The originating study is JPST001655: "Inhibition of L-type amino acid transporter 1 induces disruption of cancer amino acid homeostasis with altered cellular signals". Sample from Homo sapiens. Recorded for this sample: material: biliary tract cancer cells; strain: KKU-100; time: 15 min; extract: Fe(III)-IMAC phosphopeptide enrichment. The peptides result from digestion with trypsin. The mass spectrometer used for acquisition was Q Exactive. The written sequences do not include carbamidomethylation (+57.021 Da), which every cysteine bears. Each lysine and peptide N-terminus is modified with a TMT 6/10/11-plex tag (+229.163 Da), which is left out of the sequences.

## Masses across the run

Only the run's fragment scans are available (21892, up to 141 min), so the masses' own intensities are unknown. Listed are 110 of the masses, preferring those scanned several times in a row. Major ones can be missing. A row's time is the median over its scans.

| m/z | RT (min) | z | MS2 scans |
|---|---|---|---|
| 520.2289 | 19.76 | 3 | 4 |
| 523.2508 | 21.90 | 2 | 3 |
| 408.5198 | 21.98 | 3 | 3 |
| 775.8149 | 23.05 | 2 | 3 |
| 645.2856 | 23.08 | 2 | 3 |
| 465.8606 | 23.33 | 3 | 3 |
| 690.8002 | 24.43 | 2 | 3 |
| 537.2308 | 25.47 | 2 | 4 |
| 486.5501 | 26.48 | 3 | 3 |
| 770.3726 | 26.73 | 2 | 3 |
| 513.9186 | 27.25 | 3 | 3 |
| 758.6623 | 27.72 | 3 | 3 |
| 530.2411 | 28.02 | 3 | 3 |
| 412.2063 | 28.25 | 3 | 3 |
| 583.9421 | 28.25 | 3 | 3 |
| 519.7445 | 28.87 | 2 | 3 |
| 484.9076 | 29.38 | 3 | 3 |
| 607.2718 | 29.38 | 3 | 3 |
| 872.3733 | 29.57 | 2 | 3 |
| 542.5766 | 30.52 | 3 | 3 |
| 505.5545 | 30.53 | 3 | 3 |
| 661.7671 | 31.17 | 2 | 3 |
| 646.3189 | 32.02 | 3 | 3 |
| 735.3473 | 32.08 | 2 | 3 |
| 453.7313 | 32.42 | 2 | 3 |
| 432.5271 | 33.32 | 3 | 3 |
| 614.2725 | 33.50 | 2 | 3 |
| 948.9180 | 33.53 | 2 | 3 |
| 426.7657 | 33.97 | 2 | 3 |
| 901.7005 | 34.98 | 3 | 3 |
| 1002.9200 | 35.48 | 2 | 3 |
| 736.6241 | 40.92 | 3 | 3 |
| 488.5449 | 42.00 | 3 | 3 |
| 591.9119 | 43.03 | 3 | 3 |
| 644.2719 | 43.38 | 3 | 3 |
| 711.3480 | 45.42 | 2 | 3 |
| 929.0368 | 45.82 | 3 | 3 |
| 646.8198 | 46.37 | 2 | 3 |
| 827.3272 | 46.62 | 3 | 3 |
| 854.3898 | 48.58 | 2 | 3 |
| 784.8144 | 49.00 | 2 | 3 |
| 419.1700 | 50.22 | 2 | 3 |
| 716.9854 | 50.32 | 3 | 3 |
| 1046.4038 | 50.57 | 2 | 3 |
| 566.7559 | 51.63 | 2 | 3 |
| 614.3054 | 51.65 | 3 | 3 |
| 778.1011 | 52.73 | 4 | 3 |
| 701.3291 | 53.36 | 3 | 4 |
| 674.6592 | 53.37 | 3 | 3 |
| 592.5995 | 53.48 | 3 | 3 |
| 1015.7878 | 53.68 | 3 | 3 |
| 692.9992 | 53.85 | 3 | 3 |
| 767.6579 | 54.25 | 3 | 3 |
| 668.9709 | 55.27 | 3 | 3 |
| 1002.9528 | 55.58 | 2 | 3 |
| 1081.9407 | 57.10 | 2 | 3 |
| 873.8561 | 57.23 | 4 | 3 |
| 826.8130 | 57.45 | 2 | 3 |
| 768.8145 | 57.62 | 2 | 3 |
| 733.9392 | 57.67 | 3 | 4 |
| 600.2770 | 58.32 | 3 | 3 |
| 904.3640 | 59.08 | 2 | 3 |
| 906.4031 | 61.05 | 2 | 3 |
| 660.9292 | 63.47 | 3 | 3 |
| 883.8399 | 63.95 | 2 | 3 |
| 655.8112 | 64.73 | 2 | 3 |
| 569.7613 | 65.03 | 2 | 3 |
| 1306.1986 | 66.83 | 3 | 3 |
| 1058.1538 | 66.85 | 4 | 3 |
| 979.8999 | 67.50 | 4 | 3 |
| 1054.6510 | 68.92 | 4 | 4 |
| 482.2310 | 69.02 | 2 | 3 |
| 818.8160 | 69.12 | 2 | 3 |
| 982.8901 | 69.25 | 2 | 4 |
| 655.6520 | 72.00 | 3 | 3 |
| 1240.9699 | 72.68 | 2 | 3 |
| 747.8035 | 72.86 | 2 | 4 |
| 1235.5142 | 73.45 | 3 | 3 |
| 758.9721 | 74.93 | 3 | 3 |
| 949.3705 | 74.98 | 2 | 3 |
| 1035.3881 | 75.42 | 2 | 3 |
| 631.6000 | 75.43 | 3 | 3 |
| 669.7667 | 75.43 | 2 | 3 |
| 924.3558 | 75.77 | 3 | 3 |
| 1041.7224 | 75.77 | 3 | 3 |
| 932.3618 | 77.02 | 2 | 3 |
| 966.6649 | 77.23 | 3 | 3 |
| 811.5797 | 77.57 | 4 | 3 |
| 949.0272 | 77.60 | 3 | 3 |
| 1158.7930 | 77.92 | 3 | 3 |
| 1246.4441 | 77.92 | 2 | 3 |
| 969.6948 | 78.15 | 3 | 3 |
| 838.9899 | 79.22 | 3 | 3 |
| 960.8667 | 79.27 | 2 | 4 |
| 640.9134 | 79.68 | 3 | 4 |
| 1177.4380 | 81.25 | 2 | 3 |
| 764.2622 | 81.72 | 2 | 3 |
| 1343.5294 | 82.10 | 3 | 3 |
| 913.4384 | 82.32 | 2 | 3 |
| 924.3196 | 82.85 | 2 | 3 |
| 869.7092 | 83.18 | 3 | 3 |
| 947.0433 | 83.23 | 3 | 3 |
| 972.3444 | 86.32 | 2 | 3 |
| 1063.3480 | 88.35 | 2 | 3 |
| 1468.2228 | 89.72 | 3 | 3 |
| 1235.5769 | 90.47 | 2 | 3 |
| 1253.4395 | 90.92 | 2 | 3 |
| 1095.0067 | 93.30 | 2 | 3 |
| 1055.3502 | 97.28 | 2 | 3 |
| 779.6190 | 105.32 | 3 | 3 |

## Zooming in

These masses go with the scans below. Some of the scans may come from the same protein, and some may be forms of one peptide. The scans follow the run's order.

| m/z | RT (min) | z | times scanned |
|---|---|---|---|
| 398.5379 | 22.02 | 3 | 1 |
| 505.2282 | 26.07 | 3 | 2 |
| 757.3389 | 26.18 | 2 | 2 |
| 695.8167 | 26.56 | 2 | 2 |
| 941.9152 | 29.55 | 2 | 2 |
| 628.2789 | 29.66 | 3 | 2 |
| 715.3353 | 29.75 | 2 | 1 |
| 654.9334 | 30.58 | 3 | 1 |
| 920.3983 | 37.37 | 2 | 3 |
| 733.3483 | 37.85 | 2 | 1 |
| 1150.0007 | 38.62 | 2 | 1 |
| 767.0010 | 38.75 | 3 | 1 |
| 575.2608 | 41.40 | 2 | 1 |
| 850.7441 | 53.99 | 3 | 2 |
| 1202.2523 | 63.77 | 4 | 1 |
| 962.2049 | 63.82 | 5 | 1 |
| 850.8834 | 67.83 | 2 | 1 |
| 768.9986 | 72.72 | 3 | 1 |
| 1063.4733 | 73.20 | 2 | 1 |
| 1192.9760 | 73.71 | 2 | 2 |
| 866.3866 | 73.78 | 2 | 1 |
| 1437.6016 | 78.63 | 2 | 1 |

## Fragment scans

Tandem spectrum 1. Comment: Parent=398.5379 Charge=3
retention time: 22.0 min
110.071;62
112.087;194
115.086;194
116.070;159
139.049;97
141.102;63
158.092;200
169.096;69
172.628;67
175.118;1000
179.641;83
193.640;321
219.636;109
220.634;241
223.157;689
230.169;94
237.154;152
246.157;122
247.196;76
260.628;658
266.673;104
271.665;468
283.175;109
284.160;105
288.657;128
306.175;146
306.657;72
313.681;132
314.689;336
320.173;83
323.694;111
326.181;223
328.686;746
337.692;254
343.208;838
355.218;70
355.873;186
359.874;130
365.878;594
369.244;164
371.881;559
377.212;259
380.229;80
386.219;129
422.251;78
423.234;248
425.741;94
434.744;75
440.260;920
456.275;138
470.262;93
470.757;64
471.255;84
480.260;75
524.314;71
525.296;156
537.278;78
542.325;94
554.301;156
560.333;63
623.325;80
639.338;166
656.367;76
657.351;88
Assignment: RSS[+79.9663]NPPAR (confidence 98%)
Source protein: Eukaryotic translation initiation factor 4B (EIF4B, P23588)
What each peak is:
175.118	y1
440.260	y4
343.208	y3
328.686	b4-H3PO4++
365.878	parent-H3PO4+++
271.665	b3-H3PO4++
193.640	b1++
377.212	b5-H3PO4++
423.234	y4-NH3
220.634	y4++
326.181	y3-NH3
158.092	y1-NH3
112.087	immonium R-NH3
554.301	y5
237.154	b2++
456.275	b2-NH3
246.157	y2
230.169	cleaved tag
425.741	b6-H3PO4++
542.325	b3-H3PO4
623.325	y6-H3PO4
537.278	y5-NH3
422.251	y4-H2O
656.367	b4-H3PO4
169.096	int. PA
141.102	int. PA-CO

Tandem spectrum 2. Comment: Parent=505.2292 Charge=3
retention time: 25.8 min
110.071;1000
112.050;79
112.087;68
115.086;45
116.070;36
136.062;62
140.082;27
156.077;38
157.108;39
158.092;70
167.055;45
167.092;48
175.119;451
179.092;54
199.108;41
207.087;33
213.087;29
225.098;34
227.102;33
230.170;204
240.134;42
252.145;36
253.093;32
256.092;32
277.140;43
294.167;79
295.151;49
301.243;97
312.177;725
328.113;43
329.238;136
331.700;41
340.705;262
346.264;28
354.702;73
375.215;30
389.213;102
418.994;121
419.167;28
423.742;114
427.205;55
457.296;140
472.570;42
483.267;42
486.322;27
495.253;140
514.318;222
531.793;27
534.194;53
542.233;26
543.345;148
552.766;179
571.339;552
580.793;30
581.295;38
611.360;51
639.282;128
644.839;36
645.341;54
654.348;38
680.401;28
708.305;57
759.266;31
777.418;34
Assignment: VQGGHS[+79.9663]PDDHR (confidence 99%)
Source protein: BCLAF1 and THRAP3 family member 3 (BCLAF3, A2AJT9)
What each peak is:
110.071	immonium H
312.177	y2
571.339	b4
175.119	y1
514.318	b3
230.170	cleaved tag
552.766	b9-H3PO4++
543.345	a4
457.296	b2
495.253	b8-H3PO4++
329.238	b1
639.282	y5
389.213	b6-H3PO4++
301.243	a1
294.167	y2-H2O
354.702	b5++
158.092	y1-NH3
112.087	immonium R-NH3
708.305	y6-H3PO4
427.205	y3
295.151	y2-NH3
328.113	int. PDD
472.570	parent-H3PO4+++
157.108	y1-H2O
777.418	b6-H3PO4
225.098	int. DH-CO
253.093	int. DH
213.087	int. PD
486.322	a3
542.233	y4

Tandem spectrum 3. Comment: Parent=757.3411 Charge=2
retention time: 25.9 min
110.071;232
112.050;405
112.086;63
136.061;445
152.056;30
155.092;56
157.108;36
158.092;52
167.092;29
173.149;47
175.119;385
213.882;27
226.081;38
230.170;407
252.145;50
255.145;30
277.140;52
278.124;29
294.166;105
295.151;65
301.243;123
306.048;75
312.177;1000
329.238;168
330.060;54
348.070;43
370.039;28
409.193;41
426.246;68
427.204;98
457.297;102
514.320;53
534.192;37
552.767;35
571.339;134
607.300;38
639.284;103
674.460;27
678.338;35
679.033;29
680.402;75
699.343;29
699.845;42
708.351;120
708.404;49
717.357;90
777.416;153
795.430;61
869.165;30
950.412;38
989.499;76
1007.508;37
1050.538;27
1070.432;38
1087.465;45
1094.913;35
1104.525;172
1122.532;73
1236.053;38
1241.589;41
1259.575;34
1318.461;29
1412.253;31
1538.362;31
Same neutral mass as scan 2, in a different charge state and at about the same time. Recurring here: that scan's b1, b2, b3, b4, y1, y2, y3 and y5.
Assignment: VQGGHS[+79.9663]PDDHR (confidence 99%)
Source protein: BCLAF1 and THRAP3 family member 3 (BCLAF3, A2AJT9)
What each peak is:
312.177	y2
230.170	cleaved tag
175.119	y1
110.071	immonium H
1104.525	b9-H3PO4
329.238	b1
777.416	b6-H3PO4
571.339	b4
301.243	a1
708.351	parent-H3PO4++
294.166	y2-H2O
639.284	y5
457.297	b2
427.204	y3
989.499	b8-H3PO4
680.402	a5
295.151	y2-NH3
112.086	immonium R-NH3
514.320	b3
158.092	y1-NH3
708.404	b5
1087.465	b8
409.193	y3-H2O
1241.589	b10-H3PO4
157.108	y1-H2O
552.767	b9-H3PO4++

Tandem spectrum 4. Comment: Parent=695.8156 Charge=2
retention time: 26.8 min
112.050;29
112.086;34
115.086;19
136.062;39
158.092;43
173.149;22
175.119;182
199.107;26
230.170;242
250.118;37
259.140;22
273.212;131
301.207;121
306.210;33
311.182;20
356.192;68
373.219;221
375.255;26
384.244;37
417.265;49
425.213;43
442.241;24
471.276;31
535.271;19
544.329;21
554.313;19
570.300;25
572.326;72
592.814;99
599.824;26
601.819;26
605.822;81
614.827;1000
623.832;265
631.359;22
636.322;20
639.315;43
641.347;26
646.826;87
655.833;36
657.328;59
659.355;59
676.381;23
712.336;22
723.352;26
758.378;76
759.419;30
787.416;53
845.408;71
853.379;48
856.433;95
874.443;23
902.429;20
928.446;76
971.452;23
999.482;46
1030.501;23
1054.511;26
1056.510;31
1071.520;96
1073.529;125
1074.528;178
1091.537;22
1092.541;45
Assignment: AM[+15.9949]STSQS[+79.9663]PTR (confidence 99%)
Source protein: Zinc finger protein with KRAB and SCAN domains 8 (ZKSCAN8, Q15776)
What each peak is:
230.170	cleaved tag
373.219	y3
175.119	y1
273.212	a1
301.207	b1
646.826	parent-H3PO4++
758.378	y7-H3PO4
572.326	b4-CH4SO
845.408	y8-H3PO4
356.192	y3-NH3
657.328	y6-H3PO4
659.355	b5-CH4SO
787.416	b6-CH4SO
158.092	y1-NH3
384.244	b2-CH4SO
112.086	immonium R-NH3
471.276	b3-CH4SO
723.352	b5
570.300	y5-H3PO4
442.241	y4-H3PO4
259.140	y2-NH3
636.322	b4
535.271	b3

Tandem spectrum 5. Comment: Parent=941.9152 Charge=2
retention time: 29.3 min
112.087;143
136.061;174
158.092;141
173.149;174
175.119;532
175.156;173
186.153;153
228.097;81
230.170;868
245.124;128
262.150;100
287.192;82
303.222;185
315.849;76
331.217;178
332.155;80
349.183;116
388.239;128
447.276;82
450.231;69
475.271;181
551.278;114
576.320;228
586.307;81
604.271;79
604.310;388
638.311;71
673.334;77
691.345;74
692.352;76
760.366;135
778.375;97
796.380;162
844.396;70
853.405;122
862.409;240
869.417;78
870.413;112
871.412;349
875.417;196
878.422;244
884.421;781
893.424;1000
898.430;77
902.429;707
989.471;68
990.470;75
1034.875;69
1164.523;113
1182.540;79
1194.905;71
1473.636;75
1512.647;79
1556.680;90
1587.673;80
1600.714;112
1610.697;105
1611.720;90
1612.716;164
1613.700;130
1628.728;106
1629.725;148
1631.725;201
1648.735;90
Assignment: TGSESSQT[+79.9663]GTSTTSSR (confidence 85%); TGSESS[+79.9663]QTGTSTTSSR (confidence 10%)
Same sequence; the site is what is uncertain.
Source protein: Eukaryotic translation initiation factor 4B (EIF4B, P23588)
What each peak is for the first candidate:
230.170	cleaved tag
175.119	y1
604.310	b4
576.320	a4
303.222	a1
475.271	b3
331.217	b1
796.380	y8
112.087	immonium R-NH3
158.092	y1-NH3
760.366	b6-H2O
245.124	y2-NH3
388.239	b2
349.183	y3
551.278	y5
262.150	y2
778.375	b6
447.276	a3
586.307	b4-H2O
332.155	y3-NH3
673.334	b5-H2O
990.470	b8-H3PO4 M+1
691.345	b5
638.311	y6
450.231	y4
989.471	b8-H3PO4

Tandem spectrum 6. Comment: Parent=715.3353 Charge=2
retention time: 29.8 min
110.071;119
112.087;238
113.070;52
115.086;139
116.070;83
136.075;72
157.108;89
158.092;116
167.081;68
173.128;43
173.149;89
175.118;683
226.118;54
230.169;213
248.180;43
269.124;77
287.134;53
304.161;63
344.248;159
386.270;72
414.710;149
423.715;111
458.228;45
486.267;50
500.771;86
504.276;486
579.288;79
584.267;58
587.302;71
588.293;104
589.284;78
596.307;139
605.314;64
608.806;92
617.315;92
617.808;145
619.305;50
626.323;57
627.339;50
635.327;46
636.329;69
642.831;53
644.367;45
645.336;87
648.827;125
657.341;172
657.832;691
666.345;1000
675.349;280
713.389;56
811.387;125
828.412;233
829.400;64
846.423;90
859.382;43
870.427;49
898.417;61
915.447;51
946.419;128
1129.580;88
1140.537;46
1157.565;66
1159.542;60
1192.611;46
Assignment: RSGNS[+79.9663]DSIER (confidence 95%)
Source protein: Aprataxin (APTX, Q7Z2E3)
What each peak is:
666.345	parent-H3PO4++
175.118	y1
504.276	y4
112.087	immonium R-NH3
828.412	b6-H3PO4
230.169	cleaved tag
414.710	b6-H3PO4++
946.419	y9-H3PO4
158.092	y1-NH3
157.108	y1-H2O
579.288	b9-H3PO4++
386.270	b1
1157.565	b9-H3PO4
304.161	y2
713.389	b5-H3PO4
287.134	y2-NH3
915.447	b7-H3PO4
486.267	y4-H2O
627.339	b4-NH3
619.305	y5
458.228	b7-H3PO4++
644.367	b4
859.382	y8-H3PO4

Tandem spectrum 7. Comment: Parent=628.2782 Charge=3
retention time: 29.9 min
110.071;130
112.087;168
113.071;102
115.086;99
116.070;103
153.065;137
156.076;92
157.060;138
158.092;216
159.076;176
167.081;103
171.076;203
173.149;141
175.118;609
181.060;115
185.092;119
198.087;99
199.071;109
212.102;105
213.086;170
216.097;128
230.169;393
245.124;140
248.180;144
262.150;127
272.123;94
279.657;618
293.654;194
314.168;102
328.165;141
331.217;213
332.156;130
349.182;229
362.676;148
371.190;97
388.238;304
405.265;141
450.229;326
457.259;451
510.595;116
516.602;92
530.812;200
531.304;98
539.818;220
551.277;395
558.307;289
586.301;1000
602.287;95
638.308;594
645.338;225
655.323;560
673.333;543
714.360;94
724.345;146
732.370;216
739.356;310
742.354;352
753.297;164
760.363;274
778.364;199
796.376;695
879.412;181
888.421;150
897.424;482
Same neutral mass as scan 5, in a different charge state. A modification may sit on another residue here, which would move the fragments between the two sites. Recurring here: scan 5's b2, y1, y2, y3, y4, y5, y6 and y8.
Assignment: TGS[+79.9663]ESSQTGTSTTSSR (confidence 98%)
Source protein: Eukaryotic translation initiation factor 4B (EIF4B, P23588)
What each peak is:
586.301	b4-H3PO4
796.376	y8
175.118	y1
638.308	y6
673.333	b5-H3PO4
897.424	y9
457.259	b3-H3PO4
551.277	y5
230.169	cleaved tag
450.229	y4
739.356	y7
388.238	b2
760.363	b6-H3PO4
349.182	y3
158.092	y1-NH3
331.217	b1
778.364	y8-H2O
879.412	y9-H2O
159.076	int. TG
112.087	immonium R-NH3
753.297	b5-H2O
888.421	b7-H3PO4
245.124	y2-NH3
332.156	y3-NH3
216.097	int. SQ
262.150	y2
198.087	int. SQ-H2O

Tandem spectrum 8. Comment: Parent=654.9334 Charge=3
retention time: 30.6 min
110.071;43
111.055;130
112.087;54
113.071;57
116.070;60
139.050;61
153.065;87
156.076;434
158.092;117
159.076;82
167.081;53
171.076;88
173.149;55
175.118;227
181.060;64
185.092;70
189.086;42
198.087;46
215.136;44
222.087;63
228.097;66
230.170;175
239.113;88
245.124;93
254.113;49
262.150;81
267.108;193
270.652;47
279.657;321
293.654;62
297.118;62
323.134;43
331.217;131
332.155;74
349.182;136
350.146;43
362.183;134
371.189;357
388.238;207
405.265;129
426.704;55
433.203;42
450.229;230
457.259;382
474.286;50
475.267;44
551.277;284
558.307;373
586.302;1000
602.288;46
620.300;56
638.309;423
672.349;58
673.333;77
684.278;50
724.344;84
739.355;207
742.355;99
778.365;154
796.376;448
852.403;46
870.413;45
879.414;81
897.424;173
Relative to scan 5, the neutral mass is about 79.96 Da heavier. The peaks in common include that scan's b2, y1, y2, y3, y4, y5, y6 and y8. Shifted by that mass: that scan's b4 to 684.278.
Assignment: TGS[+79.9663]ESS[+79.9663]QTGTSTTSSR (confidence 90%); TGS[+79.9663]ES[+79.9663]SQTGTSTTSSR (confidence 5%)
Same sequence; the site is what is uncertain.
Source protein: Eukaryotic translation initiation factor 4B (EIF4B, P23588)
What each peak is for the first candidate:
586.302	b4-H3PO4
796.376	y8
638.309	y6
457.259	b3-H3PO4
551.277	y5
450.229	y4
175.118	y1
388.238	b2
739.355	y7
230.170	cleaved tag
897.424	y9
778.365	y8-H2O
349.182	y3
331.217	b1
158.092	y1-NH3
245.124	y2-NH3
171.076	int. TS-H2O
159.076	int. TG
262.150	y2
879.414	y9-H2O
673.333	b5-H3PO4
332.155	y3-NH3
620.300	y6-H2O
112.087	immonium R-NH3
684.278	b4
189.086	int. TS
433.203	y4-NH3

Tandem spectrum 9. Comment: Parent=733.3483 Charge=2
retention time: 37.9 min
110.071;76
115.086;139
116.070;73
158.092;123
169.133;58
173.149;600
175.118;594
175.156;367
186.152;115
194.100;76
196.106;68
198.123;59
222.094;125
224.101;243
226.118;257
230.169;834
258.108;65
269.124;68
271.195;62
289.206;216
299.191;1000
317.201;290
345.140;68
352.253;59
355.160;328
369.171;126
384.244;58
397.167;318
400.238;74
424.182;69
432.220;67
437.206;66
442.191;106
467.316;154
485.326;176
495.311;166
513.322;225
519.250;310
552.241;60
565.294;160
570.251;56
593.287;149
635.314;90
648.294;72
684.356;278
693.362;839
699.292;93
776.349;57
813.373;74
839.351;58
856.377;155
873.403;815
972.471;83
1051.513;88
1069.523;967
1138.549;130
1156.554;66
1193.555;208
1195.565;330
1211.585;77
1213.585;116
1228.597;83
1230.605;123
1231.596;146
Assignment: S[+79.9663]PVPQESQER (confidence 99%)
Source protein: Zinc finger protein with KRAB and SCAN domains 8 (ZKSCAN8, Q15776)
What each peak is:
1069.523	y9
230.169	cleaved tag
873.403	y7
175.118	y1
355.160	int. PQE
397.167	b1
519.250	y4
684.356	parent-H3PO4++
495.311	b3-H3PO4
565.294	a3
856.377	y7-NH3
593.287	b3
369.171	a1
158.092	y1-NH3
442.191	int. PQES
699.292	int. PQESQE
1051.513	y9-H2O
972.471	y8
648.294	y5
345.140	int. QES
432.220	y3
437.206	y7++
776.349	y6
570.251	int. PQESQ

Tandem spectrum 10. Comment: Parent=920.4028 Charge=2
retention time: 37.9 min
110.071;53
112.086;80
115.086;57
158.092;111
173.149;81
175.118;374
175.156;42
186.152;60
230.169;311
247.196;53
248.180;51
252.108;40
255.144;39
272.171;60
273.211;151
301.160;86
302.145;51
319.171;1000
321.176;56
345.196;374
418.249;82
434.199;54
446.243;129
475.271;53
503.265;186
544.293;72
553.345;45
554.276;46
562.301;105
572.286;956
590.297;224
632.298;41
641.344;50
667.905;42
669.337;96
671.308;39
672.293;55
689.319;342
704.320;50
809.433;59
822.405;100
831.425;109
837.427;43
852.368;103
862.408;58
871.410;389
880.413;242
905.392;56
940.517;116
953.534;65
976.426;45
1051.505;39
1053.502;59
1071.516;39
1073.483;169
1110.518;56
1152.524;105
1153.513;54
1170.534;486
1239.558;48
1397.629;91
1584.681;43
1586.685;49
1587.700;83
Assignment: DTGS[+79.9663]PPASEGPTDGSR (confidence 99%)
Source protein: KICSTOR complex protein ITFG2 (ITFG2, Q969R8)
What each peak is:
319.171	y3
572.286	b4-H3PO4
1170.534	y12
871.410	parent-H3PO4++
175.118	y1
345.196	b1
689.319	y7
230.169	cleaved tag
503.265	b3
1073.483	y11
446.243	b2
158.092	y1-NH3
1152.524	y12-H2O
669.337	b5-H3PO4
1397.629	y15-H3PO4
301.160	y3-H2O
418.249	a2
112.086	immonium R-NH3
1053.502	b9-H3PO4
1110.518	b10-H3PO4
905.392	y9
672.293	y7-NH3
1153.513	y12-NH3
434.199	y4
475.271	a3
302.145	y3-NH3
1239.558	y13-H3PO4
976.426	y10
837.427	b7-H3PO4
632.298	y6
671.308	y7-H2O

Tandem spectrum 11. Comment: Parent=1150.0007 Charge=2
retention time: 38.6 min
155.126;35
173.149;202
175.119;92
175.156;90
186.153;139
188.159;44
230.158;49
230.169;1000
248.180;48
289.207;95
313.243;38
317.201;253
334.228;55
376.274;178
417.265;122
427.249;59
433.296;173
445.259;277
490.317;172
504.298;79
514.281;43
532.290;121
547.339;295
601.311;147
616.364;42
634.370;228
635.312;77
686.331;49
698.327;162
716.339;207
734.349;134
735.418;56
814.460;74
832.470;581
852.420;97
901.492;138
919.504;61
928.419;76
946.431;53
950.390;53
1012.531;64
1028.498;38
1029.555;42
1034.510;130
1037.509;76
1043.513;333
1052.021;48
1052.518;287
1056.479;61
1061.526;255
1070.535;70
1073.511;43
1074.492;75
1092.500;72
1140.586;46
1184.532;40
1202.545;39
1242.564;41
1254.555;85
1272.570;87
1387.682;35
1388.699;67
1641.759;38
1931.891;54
Assignment: SQSSDT[+79.9663]EQQS[+79.9663]PTSGGGK (confidence 90%); SQSS[+79.9663]DTEQQS[+79.9663]PTSGGGK (confidence 10%)
Same sequence; the site is what is uncertain.
Source protein: Eukaryotic translation initiation factor 4B (EIF4B, P23588)
What each peak is for the first candidate:
230.169	cleaved tag
832.470	y7
547.339	y4
445.259	b2
317.201	b1
634.370	y5
716.339	b5-H2O
376.274	y1
433.296	y2
490.317	y3
601.311	b4-H2O
901.492	y8-H3PO4
734.349	b5
417.265	a2
532.290	b3
289.207	a1
504.298	a3
1074.492	b8-H3PO4
814.460	y7-H2O
427.249	b2-H2O
735.418	y6
946.431	b7-H3PO4
514.281	b3-H2O
1029.555	y9-H3PO4
616.364	y5-H2O
1202.545	b9-H3PO4

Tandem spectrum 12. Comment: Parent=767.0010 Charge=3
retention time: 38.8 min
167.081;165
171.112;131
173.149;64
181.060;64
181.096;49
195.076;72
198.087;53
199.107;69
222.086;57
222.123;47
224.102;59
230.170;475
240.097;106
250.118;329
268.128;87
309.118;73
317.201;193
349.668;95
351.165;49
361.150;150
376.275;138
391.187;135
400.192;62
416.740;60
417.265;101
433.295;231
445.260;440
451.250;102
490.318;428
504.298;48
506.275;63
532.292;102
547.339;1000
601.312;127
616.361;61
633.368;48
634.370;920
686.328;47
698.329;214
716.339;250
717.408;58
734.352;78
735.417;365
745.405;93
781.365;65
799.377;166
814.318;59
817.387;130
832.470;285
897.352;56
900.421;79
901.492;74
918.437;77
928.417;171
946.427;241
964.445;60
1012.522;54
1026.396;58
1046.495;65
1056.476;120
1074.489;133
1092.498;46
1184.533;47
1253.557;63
Same neutral mass as scan 11, in a different charge state and at about the same time. A modification may sit on another residue here, which would move the fragments between the two sites. Recurring here: that scan's b3, y1, y2, y3, y4, y5, y6 and y7.
Assignment: SQSS[+79.9663]DTEQQS[+79.9663]PTSGGGK (confidence 85%); SQSSDT[+79.9663]EQQS[+79.9663]PTSGGGK (confidence 10%)
Same sequence; the site is what is uncertain.
Source protein: Eukaryotic translation initiation factor 4B (EIF4B, P23588)
What each peak is for the first candidate:
547.339	y4
634.370	y5
230.170	cleaved tag
445.260	b2
490.318	y3
735.417	y6
832.470	y7
716.339	b5-H3PO4
946.427	b7-H3PO4
433.295	y2
317.201	b1
376.275	y1
1074.489	b8-H3PO4
171.112	int. PT-CO
817.387	b6-H3PO4
601.312	b4-H3PO4
532.292	b3
451.250	y8-H3PO4++
417.265	a2
901.492	y8-H3PO4
199.107	int. PT
616.361	y5-H2O
416.740	y7++
814.318	b5
1026.396	b7-H2O
717.408	y6-H2O
897.352	b6-H2O
181.096	int. PT-H2O
504.298	a3

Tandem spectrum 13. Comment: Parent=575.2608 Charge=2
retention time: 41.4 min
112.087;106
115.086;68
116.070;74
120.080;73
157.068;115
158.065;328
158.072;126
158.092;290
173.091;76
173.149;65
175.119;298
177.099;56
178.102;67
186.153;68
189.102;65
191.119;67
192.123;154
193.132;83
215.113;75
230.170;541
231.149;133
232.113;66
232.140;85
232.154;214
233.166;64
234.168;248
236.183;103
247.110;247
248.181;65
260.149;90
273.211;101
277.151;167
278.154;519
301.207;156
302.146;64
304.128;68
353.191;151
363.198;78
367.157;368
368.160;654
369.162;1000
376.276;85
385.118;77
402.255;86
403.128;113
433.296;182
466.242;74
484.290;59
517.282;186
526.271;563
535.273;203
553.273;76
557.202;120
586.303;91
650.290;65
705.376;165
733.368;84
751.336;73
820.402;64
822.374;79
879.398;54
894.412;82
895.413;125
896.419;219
Assignment: ATDS[+79.9663]FSGR (confidence 98%)
Source protein: MAP kinase-interacting serine/threonine-protein kinase 2 (MKNK2, Q9HBH9)
What each peak is:
526.271	parent-H3PO4++
230.170	cleaved tag
175.119	y1
158.092	y1-NH3
517.282	b3
301.207	b1
112.087	immonium R-NH3
273.211	a1
586.303	b4-H3PO4
402.255	b2
232.140	y2
733.368	b5-H3PO4
215.113	y2-NH3
466.242	y4
120.080	immonium F
751.336	y7-H3PO4
650.290	y6-H3PO4
820.402	b6-H3PO4
302.146	y3-NH3

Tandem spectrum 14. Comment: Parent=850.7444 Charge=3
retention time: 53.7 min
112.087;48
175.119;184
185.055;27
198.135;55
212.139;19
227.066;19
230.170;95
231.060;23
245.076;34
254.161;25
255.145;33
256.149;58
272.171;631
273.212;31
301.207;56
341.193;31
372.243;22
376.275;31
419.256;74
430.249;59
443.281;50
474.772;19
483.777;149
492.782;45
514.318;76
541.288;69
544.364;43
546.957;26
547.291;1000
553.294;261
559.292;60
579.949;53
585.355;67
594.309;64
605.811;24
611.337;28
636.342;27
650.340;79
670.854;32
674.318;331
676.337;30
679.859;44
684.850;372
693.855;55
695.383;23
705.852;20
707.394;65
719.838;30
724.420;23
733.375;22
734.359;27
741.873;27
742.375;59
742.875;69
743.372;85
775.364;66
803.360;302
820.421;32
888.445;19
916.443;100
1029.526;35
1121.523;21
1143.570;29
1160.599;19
Assignment: unidentified

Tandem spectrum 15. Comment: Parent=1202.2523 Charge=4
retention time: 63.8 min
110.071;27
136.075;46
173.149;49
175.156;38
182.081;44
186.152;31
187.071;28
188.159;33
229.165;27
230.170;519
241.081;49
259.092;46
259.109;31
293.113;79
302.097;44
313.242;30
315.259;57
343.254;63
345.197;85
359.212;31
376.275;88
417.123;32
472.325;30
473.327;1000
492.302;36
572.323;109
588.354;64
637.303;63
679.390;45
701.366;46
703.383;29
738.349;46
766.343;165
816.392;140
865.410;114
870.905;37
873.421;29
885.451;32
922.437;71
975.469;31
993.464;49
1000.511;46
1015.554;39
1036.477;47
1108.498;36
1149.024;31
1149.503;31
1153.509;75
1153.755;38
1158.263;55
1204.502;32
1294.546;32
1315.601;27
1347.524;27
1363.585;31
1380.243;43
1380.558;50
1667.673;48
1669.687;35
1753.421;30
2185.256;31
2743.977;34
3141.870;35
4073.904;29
Assignment: LGGDEDGYEEEEDENS[+79.9663]RQSEDDDS[+79.9663]ETEKPEADDPK (confidence 20%); LGGDEDGYEEEEDENSRQS[+79.9663]EDDDS[+79.9663]ETEKPEADDPK (confidence 20%); LGGDEDGYEEEEDENS[+79.9663]RQS[+79.9663]EDDDSETEKPEADDPK (confidence 20%); LGGDEDGYEEEEDENSRQSEDDDS[+79.9663]ET[+79.9663]EKPEADDPK (confidence 10%)
Same sequence; the site is what is uncertain.
Source protein: SAP30-binding protein (SAP30BP, Q9UHR5), if the peptide is right
What each peak is for the first candidate:
473.327	y2
230.170	cleaved tag
816.392	b6
572.323	b4
376.275	y1
293.113	int. YE
588.354	y3
343.254	b1
315.259	a1
241.081	int. EE-H2O
1667.673	b13
1036.477	b8
259.092	int. EE
701.366	b5
136.075	immonium Y
1000.511	y7
679.390	y8++
302.097	int. GDE
417.123	int. GDED
885.451	y6-H2O
703.383	y4
873.421	b7
187.071	int. AD

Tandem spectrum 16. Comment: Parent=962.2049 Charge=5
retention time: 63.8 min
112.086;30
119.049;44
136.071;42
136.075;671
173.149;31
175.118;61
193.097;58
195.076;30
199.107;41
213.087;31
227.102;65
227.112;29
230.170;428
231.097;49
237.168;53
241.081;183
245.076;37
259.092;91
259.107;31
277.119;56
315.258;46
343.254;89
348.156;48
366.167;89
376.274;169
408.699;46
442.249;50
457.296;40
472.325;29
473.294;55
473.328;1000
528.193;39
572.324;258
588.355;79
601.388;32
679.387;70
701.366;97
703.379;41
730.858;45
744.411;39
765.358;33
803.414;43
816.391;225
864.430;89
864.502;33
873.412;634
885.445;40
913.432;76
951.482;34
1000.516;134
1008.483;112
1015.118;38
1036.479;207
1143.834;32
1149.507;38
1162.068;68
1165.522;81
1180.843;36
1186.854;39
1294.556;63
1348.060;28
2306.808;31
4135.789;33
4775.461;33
Assignment: LGGDEDGYEEEEDENS[+79.9663]RQSEDDDS[+79.9663]ETEKPEADDPK via the M+1 peak (confidence 30%); LGGDEDGYEEEEDENSRQS[+79.9663]EDDDS[+79.9663]ETEKPEADDPK via the M+1 peak (confidence 25%); LGGDEDGYEEEEDENS[+79.9663]RQSEDDDSET[+79.9663]EKPEADDPK via the M+1 peak (confidence 10%); LGGDEDGYEEEEDENSRQS[+79.9663]EDDDSET[+79.9663]EKPEADDPK via the M+1 peak (confidence 10%)
Same sequence; the site is what is uncertain.
Source protein: SAP30-binding protein (SAP30BP, Q9UHR5), if the peptide is right
What each peak is for the first candidate:
473.328	y2
136.075	immonium Y
873.412	b7
230.170	cleaved tag
572.324	b4
816.391	b6
1036.479	b8
241.081	int. EE-H2O
376.274	y1
1000.516	y7
1008.483	y14-H3PO4++
701.366	b5
259.092	int. EE
343.254	b1
1165.522	b9
588.355	y3
679.387	y8++
227.102	int. PE
1294.556	b10
237.168	y2++
231.097	int. ET
315.258	a1
199.107	int. PE-CO
703.379	y4
885.445	y6-H2O
457.296	b3
528.193	int. PEADD
245.076	int. DE
213.087	int. DP
112.086	immonium R-NH3

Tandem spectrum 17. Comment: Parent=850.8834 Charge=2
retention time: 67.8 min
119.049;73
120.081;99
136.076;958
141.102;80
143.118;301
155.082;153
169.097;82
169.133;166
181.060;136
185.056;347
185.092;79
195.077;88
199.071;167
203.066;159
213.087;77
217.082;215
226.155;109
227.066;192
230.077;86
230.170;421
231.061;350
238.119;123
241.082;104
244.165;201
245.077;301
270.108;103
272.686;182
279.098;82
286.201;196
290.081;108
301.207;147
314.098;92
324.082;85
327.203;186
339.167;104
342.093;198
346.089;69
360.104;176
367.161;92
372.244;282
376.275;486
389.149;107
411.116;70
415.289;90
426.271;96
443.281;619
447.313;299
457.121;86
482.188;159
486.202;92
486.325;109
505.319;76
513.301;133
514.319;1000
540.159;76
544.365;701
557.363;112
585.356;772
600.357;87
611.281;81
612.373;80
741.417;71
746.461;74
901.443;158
Assignment: AAAAAACT[+79.9663]T[+79.9663]M[+15.9949]K (confidence 99%)
Source protein: Protein ALEX (GNAS, P84996)
What each peak is:
514.319	b4
585.356	b5
443.281	b3
376.275	y1
230.170	cleaved tag
372.244	b2
301.207	b1
557.363	a5
486.325	a4
415.289	a3

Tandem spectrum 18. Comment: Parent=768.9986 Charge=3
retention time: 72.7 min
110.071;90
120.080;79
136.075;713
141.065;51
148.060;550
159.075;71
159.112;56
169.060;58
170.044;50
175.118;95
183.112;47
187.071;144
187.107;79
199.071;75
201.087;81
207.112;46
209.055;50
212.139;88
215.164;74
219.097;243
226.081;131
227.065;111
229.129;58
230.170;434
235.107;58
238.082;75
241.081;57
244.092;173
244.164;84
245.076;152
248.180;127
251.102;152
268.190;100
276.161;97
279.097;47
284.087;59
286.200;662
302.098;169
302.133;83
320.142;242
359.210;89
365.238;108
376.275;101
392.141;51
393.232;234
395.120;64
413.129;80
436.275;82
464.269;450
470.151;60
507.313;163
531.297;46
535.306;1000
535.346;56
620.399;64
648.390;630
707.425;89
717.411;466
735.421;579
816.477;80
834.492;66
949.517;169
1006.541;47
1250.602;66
Assignment: YAALSVDGEDENEGEDYAE (confidence 99%)
Source protein: Eukaryotic translation initiation factor 4B (EIF4B, P23588)
What each peak is:
535.306	b3
136.075	immonium Y
648.390	b4
735.421	b5
148.060	y1
717.411	b5-H2O
464.269	b2
230.170	cleaved tag
219.097	y2
393.232	b1
244.092	int. EN
302.098	int. DGE
949.517	b7
507.313	a3
245.076	int. ED
251.102	int. DY-CO
187.071	int. GE
226.081	int. EN-H2O
227.065	int. ED-H2O
365.238	a1
707.425	a5
302.133	int. SVD
436.275	a2
201.087	y2-H2O
816.477	b6-H2O
187.107	int. SV
159.075	int. GE-CO
1250.602	b10
834.492	b6
620.399	a4
284.087	int. DGE-H2O
235.107	int. YA
169.060	int. GE-H2O
159.112	int. SV-CO
279.097	int. DY
1006.541	b8
207.112	int. YA-CO

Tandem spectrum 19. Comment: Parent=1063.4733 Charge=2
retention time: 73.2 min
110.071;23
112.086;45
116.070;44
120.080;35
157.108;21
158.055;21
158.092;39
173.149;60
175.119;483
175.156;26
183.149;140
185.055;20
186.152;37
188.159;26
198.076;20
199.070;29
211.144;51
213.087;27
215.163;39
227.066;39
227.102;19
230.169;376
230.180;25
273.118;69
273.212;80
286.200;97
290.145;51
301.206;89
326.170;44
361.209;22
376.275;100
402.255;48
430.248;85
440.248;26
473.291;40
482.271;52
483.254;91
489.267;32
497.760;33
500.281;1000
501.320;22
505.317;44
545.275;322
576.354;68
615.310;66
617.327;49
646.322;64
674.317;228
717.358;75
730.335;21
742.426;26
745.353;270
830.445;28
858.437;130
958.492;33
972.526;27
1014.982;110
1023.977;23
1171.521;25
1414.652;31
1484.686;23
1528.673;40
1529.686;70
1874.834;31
Assignment: AEDEALLS[+79.9663]EEDDPIDR (confidence 99%)
Source protein: Neurogenic locus notch homolog protein 2 (NOTCH2, Q04721)
What each peak is:
500.281	y4
175.119	y1
230.169	cleaved tag
545.275	b3
745.353	b5
674.317	b4
183.149	int. PI-CO
858.437	b6
483.254	y4-NH3
301.206	b1
430.248	b2
273.212	a1
717.358	a5
1529.686	b12-H3PO4 M+1
273.118	y2-NH3
615.310	y5
646.322	a4
482.271	y4-H2O
290.145	y2
211.144	int. PI
402.255	a2
112.086	immonium R-NH3
326.170	int. DPI
1528.673	b12-H3PO4
158.092	y1-NH3
830.445	a6
213.087	int. DP
157.108	y1-H2O
730.335	y6

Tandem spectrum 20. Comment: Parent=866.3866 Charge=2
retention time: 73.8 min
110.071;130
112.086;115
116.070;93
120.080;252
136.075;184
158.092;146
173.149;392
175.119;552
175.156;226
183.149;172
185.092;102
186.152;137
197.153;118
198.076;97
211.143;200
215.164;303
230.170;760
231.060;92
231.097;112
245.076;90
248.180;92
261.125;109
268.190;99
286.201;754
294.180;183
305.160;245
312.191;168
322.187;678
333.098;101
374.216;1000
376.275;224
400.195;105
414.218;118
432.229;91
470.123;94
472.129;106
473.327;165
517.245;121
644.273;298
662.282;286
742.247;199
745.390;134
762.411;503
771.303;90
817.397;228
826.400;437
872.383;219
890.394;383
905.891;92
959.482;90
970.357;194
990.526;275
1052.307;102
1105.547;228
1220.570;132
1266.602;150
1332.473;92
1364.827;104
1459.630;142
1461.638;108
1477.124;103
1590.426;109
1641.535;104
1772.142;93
Assignment: S[+79.9663]DDDVEPITEFR (confidence 99%)
Source protein: Methylosome subunit pICln (CLNS1A, P54105)
What each peak is:
230.170	cleaved tag
322.187	y2
175.119	y1
762.411	y6
644.273	b4-H3PO4
990.526	y8
120.080	immonium F
305.160	y2-NH3
1105.547	y9
817.397	parent-H3PO4++
872.383	b6-H3PO4
742.247	b4
970.357	b6
294.180	int. PIT-H2O
312.191	int. PIT
158.092	y1-NH3
745.390	y6-NH3
1220.570	y10
414.218	b2-H3PO4
112.086	immonium R-NH3

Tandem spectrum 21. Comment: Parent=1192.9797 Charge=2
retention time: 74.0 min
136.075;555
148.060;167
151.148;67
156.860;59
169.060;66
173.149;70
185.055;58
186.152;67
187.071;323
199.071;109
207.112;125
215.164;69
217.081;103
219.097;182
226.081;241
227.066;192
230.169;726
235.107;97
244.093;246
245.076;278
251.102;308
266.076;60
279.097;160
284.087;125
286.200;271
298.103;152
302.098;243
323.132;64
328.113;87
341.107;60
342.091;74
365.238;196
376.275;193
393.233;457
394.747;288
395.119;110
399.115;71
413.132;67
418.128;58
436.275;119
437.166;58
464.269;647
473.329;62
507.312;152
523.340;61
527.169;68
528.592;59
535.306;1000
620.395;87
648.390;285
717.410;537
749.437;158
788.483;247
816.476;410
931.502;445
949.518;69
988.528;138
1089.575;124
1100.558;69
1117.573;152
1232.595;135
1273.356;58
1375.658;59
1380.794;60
Compared with scan 18, the neutral mass is about 79.97 Da heavier. Recurring here: scan 18's b1, b2, b3, b4, y1 and y2.
Assignment: YAALS[+79.9663]VDGEDENEGEDYAE (confidence 99%)
Source protein: Eukaryotic translation initiation factor 4B (EIF4B, P23588)
What each peak is:
535.306	b3
230.169	cleaved tag
464.269	b2
136.075	immonium Y
717.410	b5-H3PO4
393.233	b1
931.502	b7-H3PO4
816.476	b6-H3PO4
187.071	int. GE
251.102	int. DY-CO
648.390	b4
245.076	int. ED
244.093	int. EN
302.098	int. DGE
226.081	int. EN-H2O
365.238	a1
227.066	int. ED-H2O
219.097	y2
148.060	y1
279.097	int. DY
507.312	a3
1117.573	b9-H3PO4
988.528	b8-H3PO4
1232.595	b10-H3PO4
207.112	int. YA-CO
284.087	int. DGE-H2O
436.275	a2
217.081	int. ED-CO
235.107	int. YA
620.395	a4
169.060	int. GE-H2O

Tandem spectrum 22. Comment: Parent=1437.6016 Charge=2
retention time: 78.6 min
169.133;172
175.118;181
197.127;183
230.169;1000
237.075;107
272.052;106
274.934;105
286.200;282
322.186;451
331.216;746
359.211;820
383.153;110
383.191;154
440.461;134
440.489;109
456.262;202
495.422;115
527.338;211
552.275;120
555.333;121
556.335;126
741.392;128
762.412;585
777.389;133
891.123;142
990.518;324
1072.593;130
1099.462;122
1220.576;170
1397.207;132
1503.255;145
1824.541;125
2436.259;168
Relative to scan 20, this peptide measures about 1142.43 Da heavier. The peaks in common include that scan's y1, y2, y6, y8 and y10.
Assignment: EPVADEEEEDS[+79.9663]DDDVEPITEFR (confidence 90%)
Source protein: Methylosome subunit pICln (CLNS1A, P54105)
What each peak is:
230.169	cleaved tag
359.211	b1
331.216	a1
762.412	y6
322.186	y2
990.518	y8
527.338	a3
456.262	b2
197.127	int. PV
175.118	y1
169.133	int. PV-CO
1220.576	y10
383.191	int. PVAD
741.392	b5
555.333	b3
552.275	y4

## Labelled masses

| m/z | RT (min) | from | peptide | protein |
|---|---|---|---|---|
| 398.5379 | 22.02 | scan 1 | RSS[+79.9663]NPPAR | EIF4B |
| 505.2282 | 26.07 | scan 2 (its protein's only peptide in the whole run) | VQGGHS[+79.9663]PDDHR | BCLAF3 (rests on one peptide) |
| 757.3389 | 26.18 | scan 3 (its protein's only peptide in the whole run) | VQGGHS[+79.9663]PDDHR | BCLAF3 (rests on one peptide) |
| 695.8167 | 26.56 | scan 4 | AM[+15.9949]STSQS[+79.9663]PTR | ZKSCAN8 |
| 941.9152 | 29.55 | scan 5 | TGSESSQT[+79.9663]GTSTTSSR (site uncertain) | EIF4B |
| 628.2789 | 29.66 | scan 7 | TGS[+79.9663]ESSQTGTSTTSSR | EIF4B |
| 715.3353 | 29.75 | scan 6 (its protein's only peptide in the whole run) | RSGNS[+79.9663]DSIER | APTX (rests on one peptide) |
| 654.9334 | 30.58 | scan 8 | TGS[+79.9663]ESS[+79.9663]QTGTSTTSSR (site uncertain) | EIF4B |
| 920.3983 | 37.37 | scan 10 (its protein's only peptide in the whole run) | DTGS[+79.9663]PPASEGPTDGSR | ITFG2 (rests on one peptide) |
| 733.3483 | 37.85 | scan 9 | S[+79.9663]PVPQESQER | ZKSCAN8 |
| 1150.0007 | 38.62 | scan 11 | SQSSDT[+79.9663]EQQS[+79.9663]PTSGGGK (site uncertain) | EIF4B |
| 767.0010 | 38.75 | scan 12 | SQSS[+79.9663]DTEQQS[+79.9663]PTSGGGK (site uncertain) | EIF4B |
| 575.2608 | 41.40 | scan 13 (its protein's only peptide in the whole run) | ATDS[+79.9663]FSGR | MKNK2 (rests on one peptide) |
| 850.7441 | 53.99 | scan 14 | unlabelled | - |
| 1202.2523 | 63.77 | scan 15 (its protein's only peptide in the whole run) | LGGDEDGYEEEEDENS[+79.9663]RQSEDDDS[+79.9663]ETEKPEADDPK (only a guess) | SAP30BP, if the peptide is right (rests on one peptide) |
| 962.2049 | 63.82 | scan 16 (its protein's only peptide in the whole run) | LGGDEDGYEEEEDENS[+79.9663]RQSEDDDS[+79.9663]ETEKPEADDPK via the M+1 peak (only a guess) | SAP30BP, if the peptide is right (rests on one peptide) |
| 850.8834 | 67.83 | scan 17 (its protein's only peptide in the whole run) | AAAAAACT[+79.9663]T[+79.9663]M[+15.9949]K | GNAS (rests on one peptide) |
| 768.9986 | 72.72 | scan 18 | YAALSVDGEDENEGEDYAE | EIF4B |
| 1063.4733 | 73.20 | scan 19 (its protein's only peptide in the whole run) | AEDEALLS[+79.9663]EEDDPIDR | NOTCH2 (rests on one peptide) |
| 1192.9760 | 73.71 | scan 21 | YAALS[+79.9663]VDGEDENEGEDYAE | EIF4B |
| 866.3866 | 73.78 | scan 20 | S[+79.9663]DDDVEPITEFR | CLNS1A |
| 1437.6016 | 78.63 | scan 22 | EPVADEEEEDS[+79.9663]DDDVEPITEFR | CLNS1A |

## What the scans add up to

- Scans 1, 5, 7, 8, 11, 12, 18 and 21: 4 peptides of Eukaryotic translation initiation factor 4B (EIF4B, P23588). These scans cover residues 420-435, 487-511 and 593-611 of its 611 residues.
- Scans 4 and 9: 2 peptides of Zinc finger protein with KRAB and SCAN domains 8 (ZKSCAN8, Q15776). These scans cover residues 177-196 of its 578 residues.
- Scans 20 and 22: 2 peptides of Methylosome subunit pICln (CLNS1A, P54105). These scans cover residues 92-113 of its 237 residues.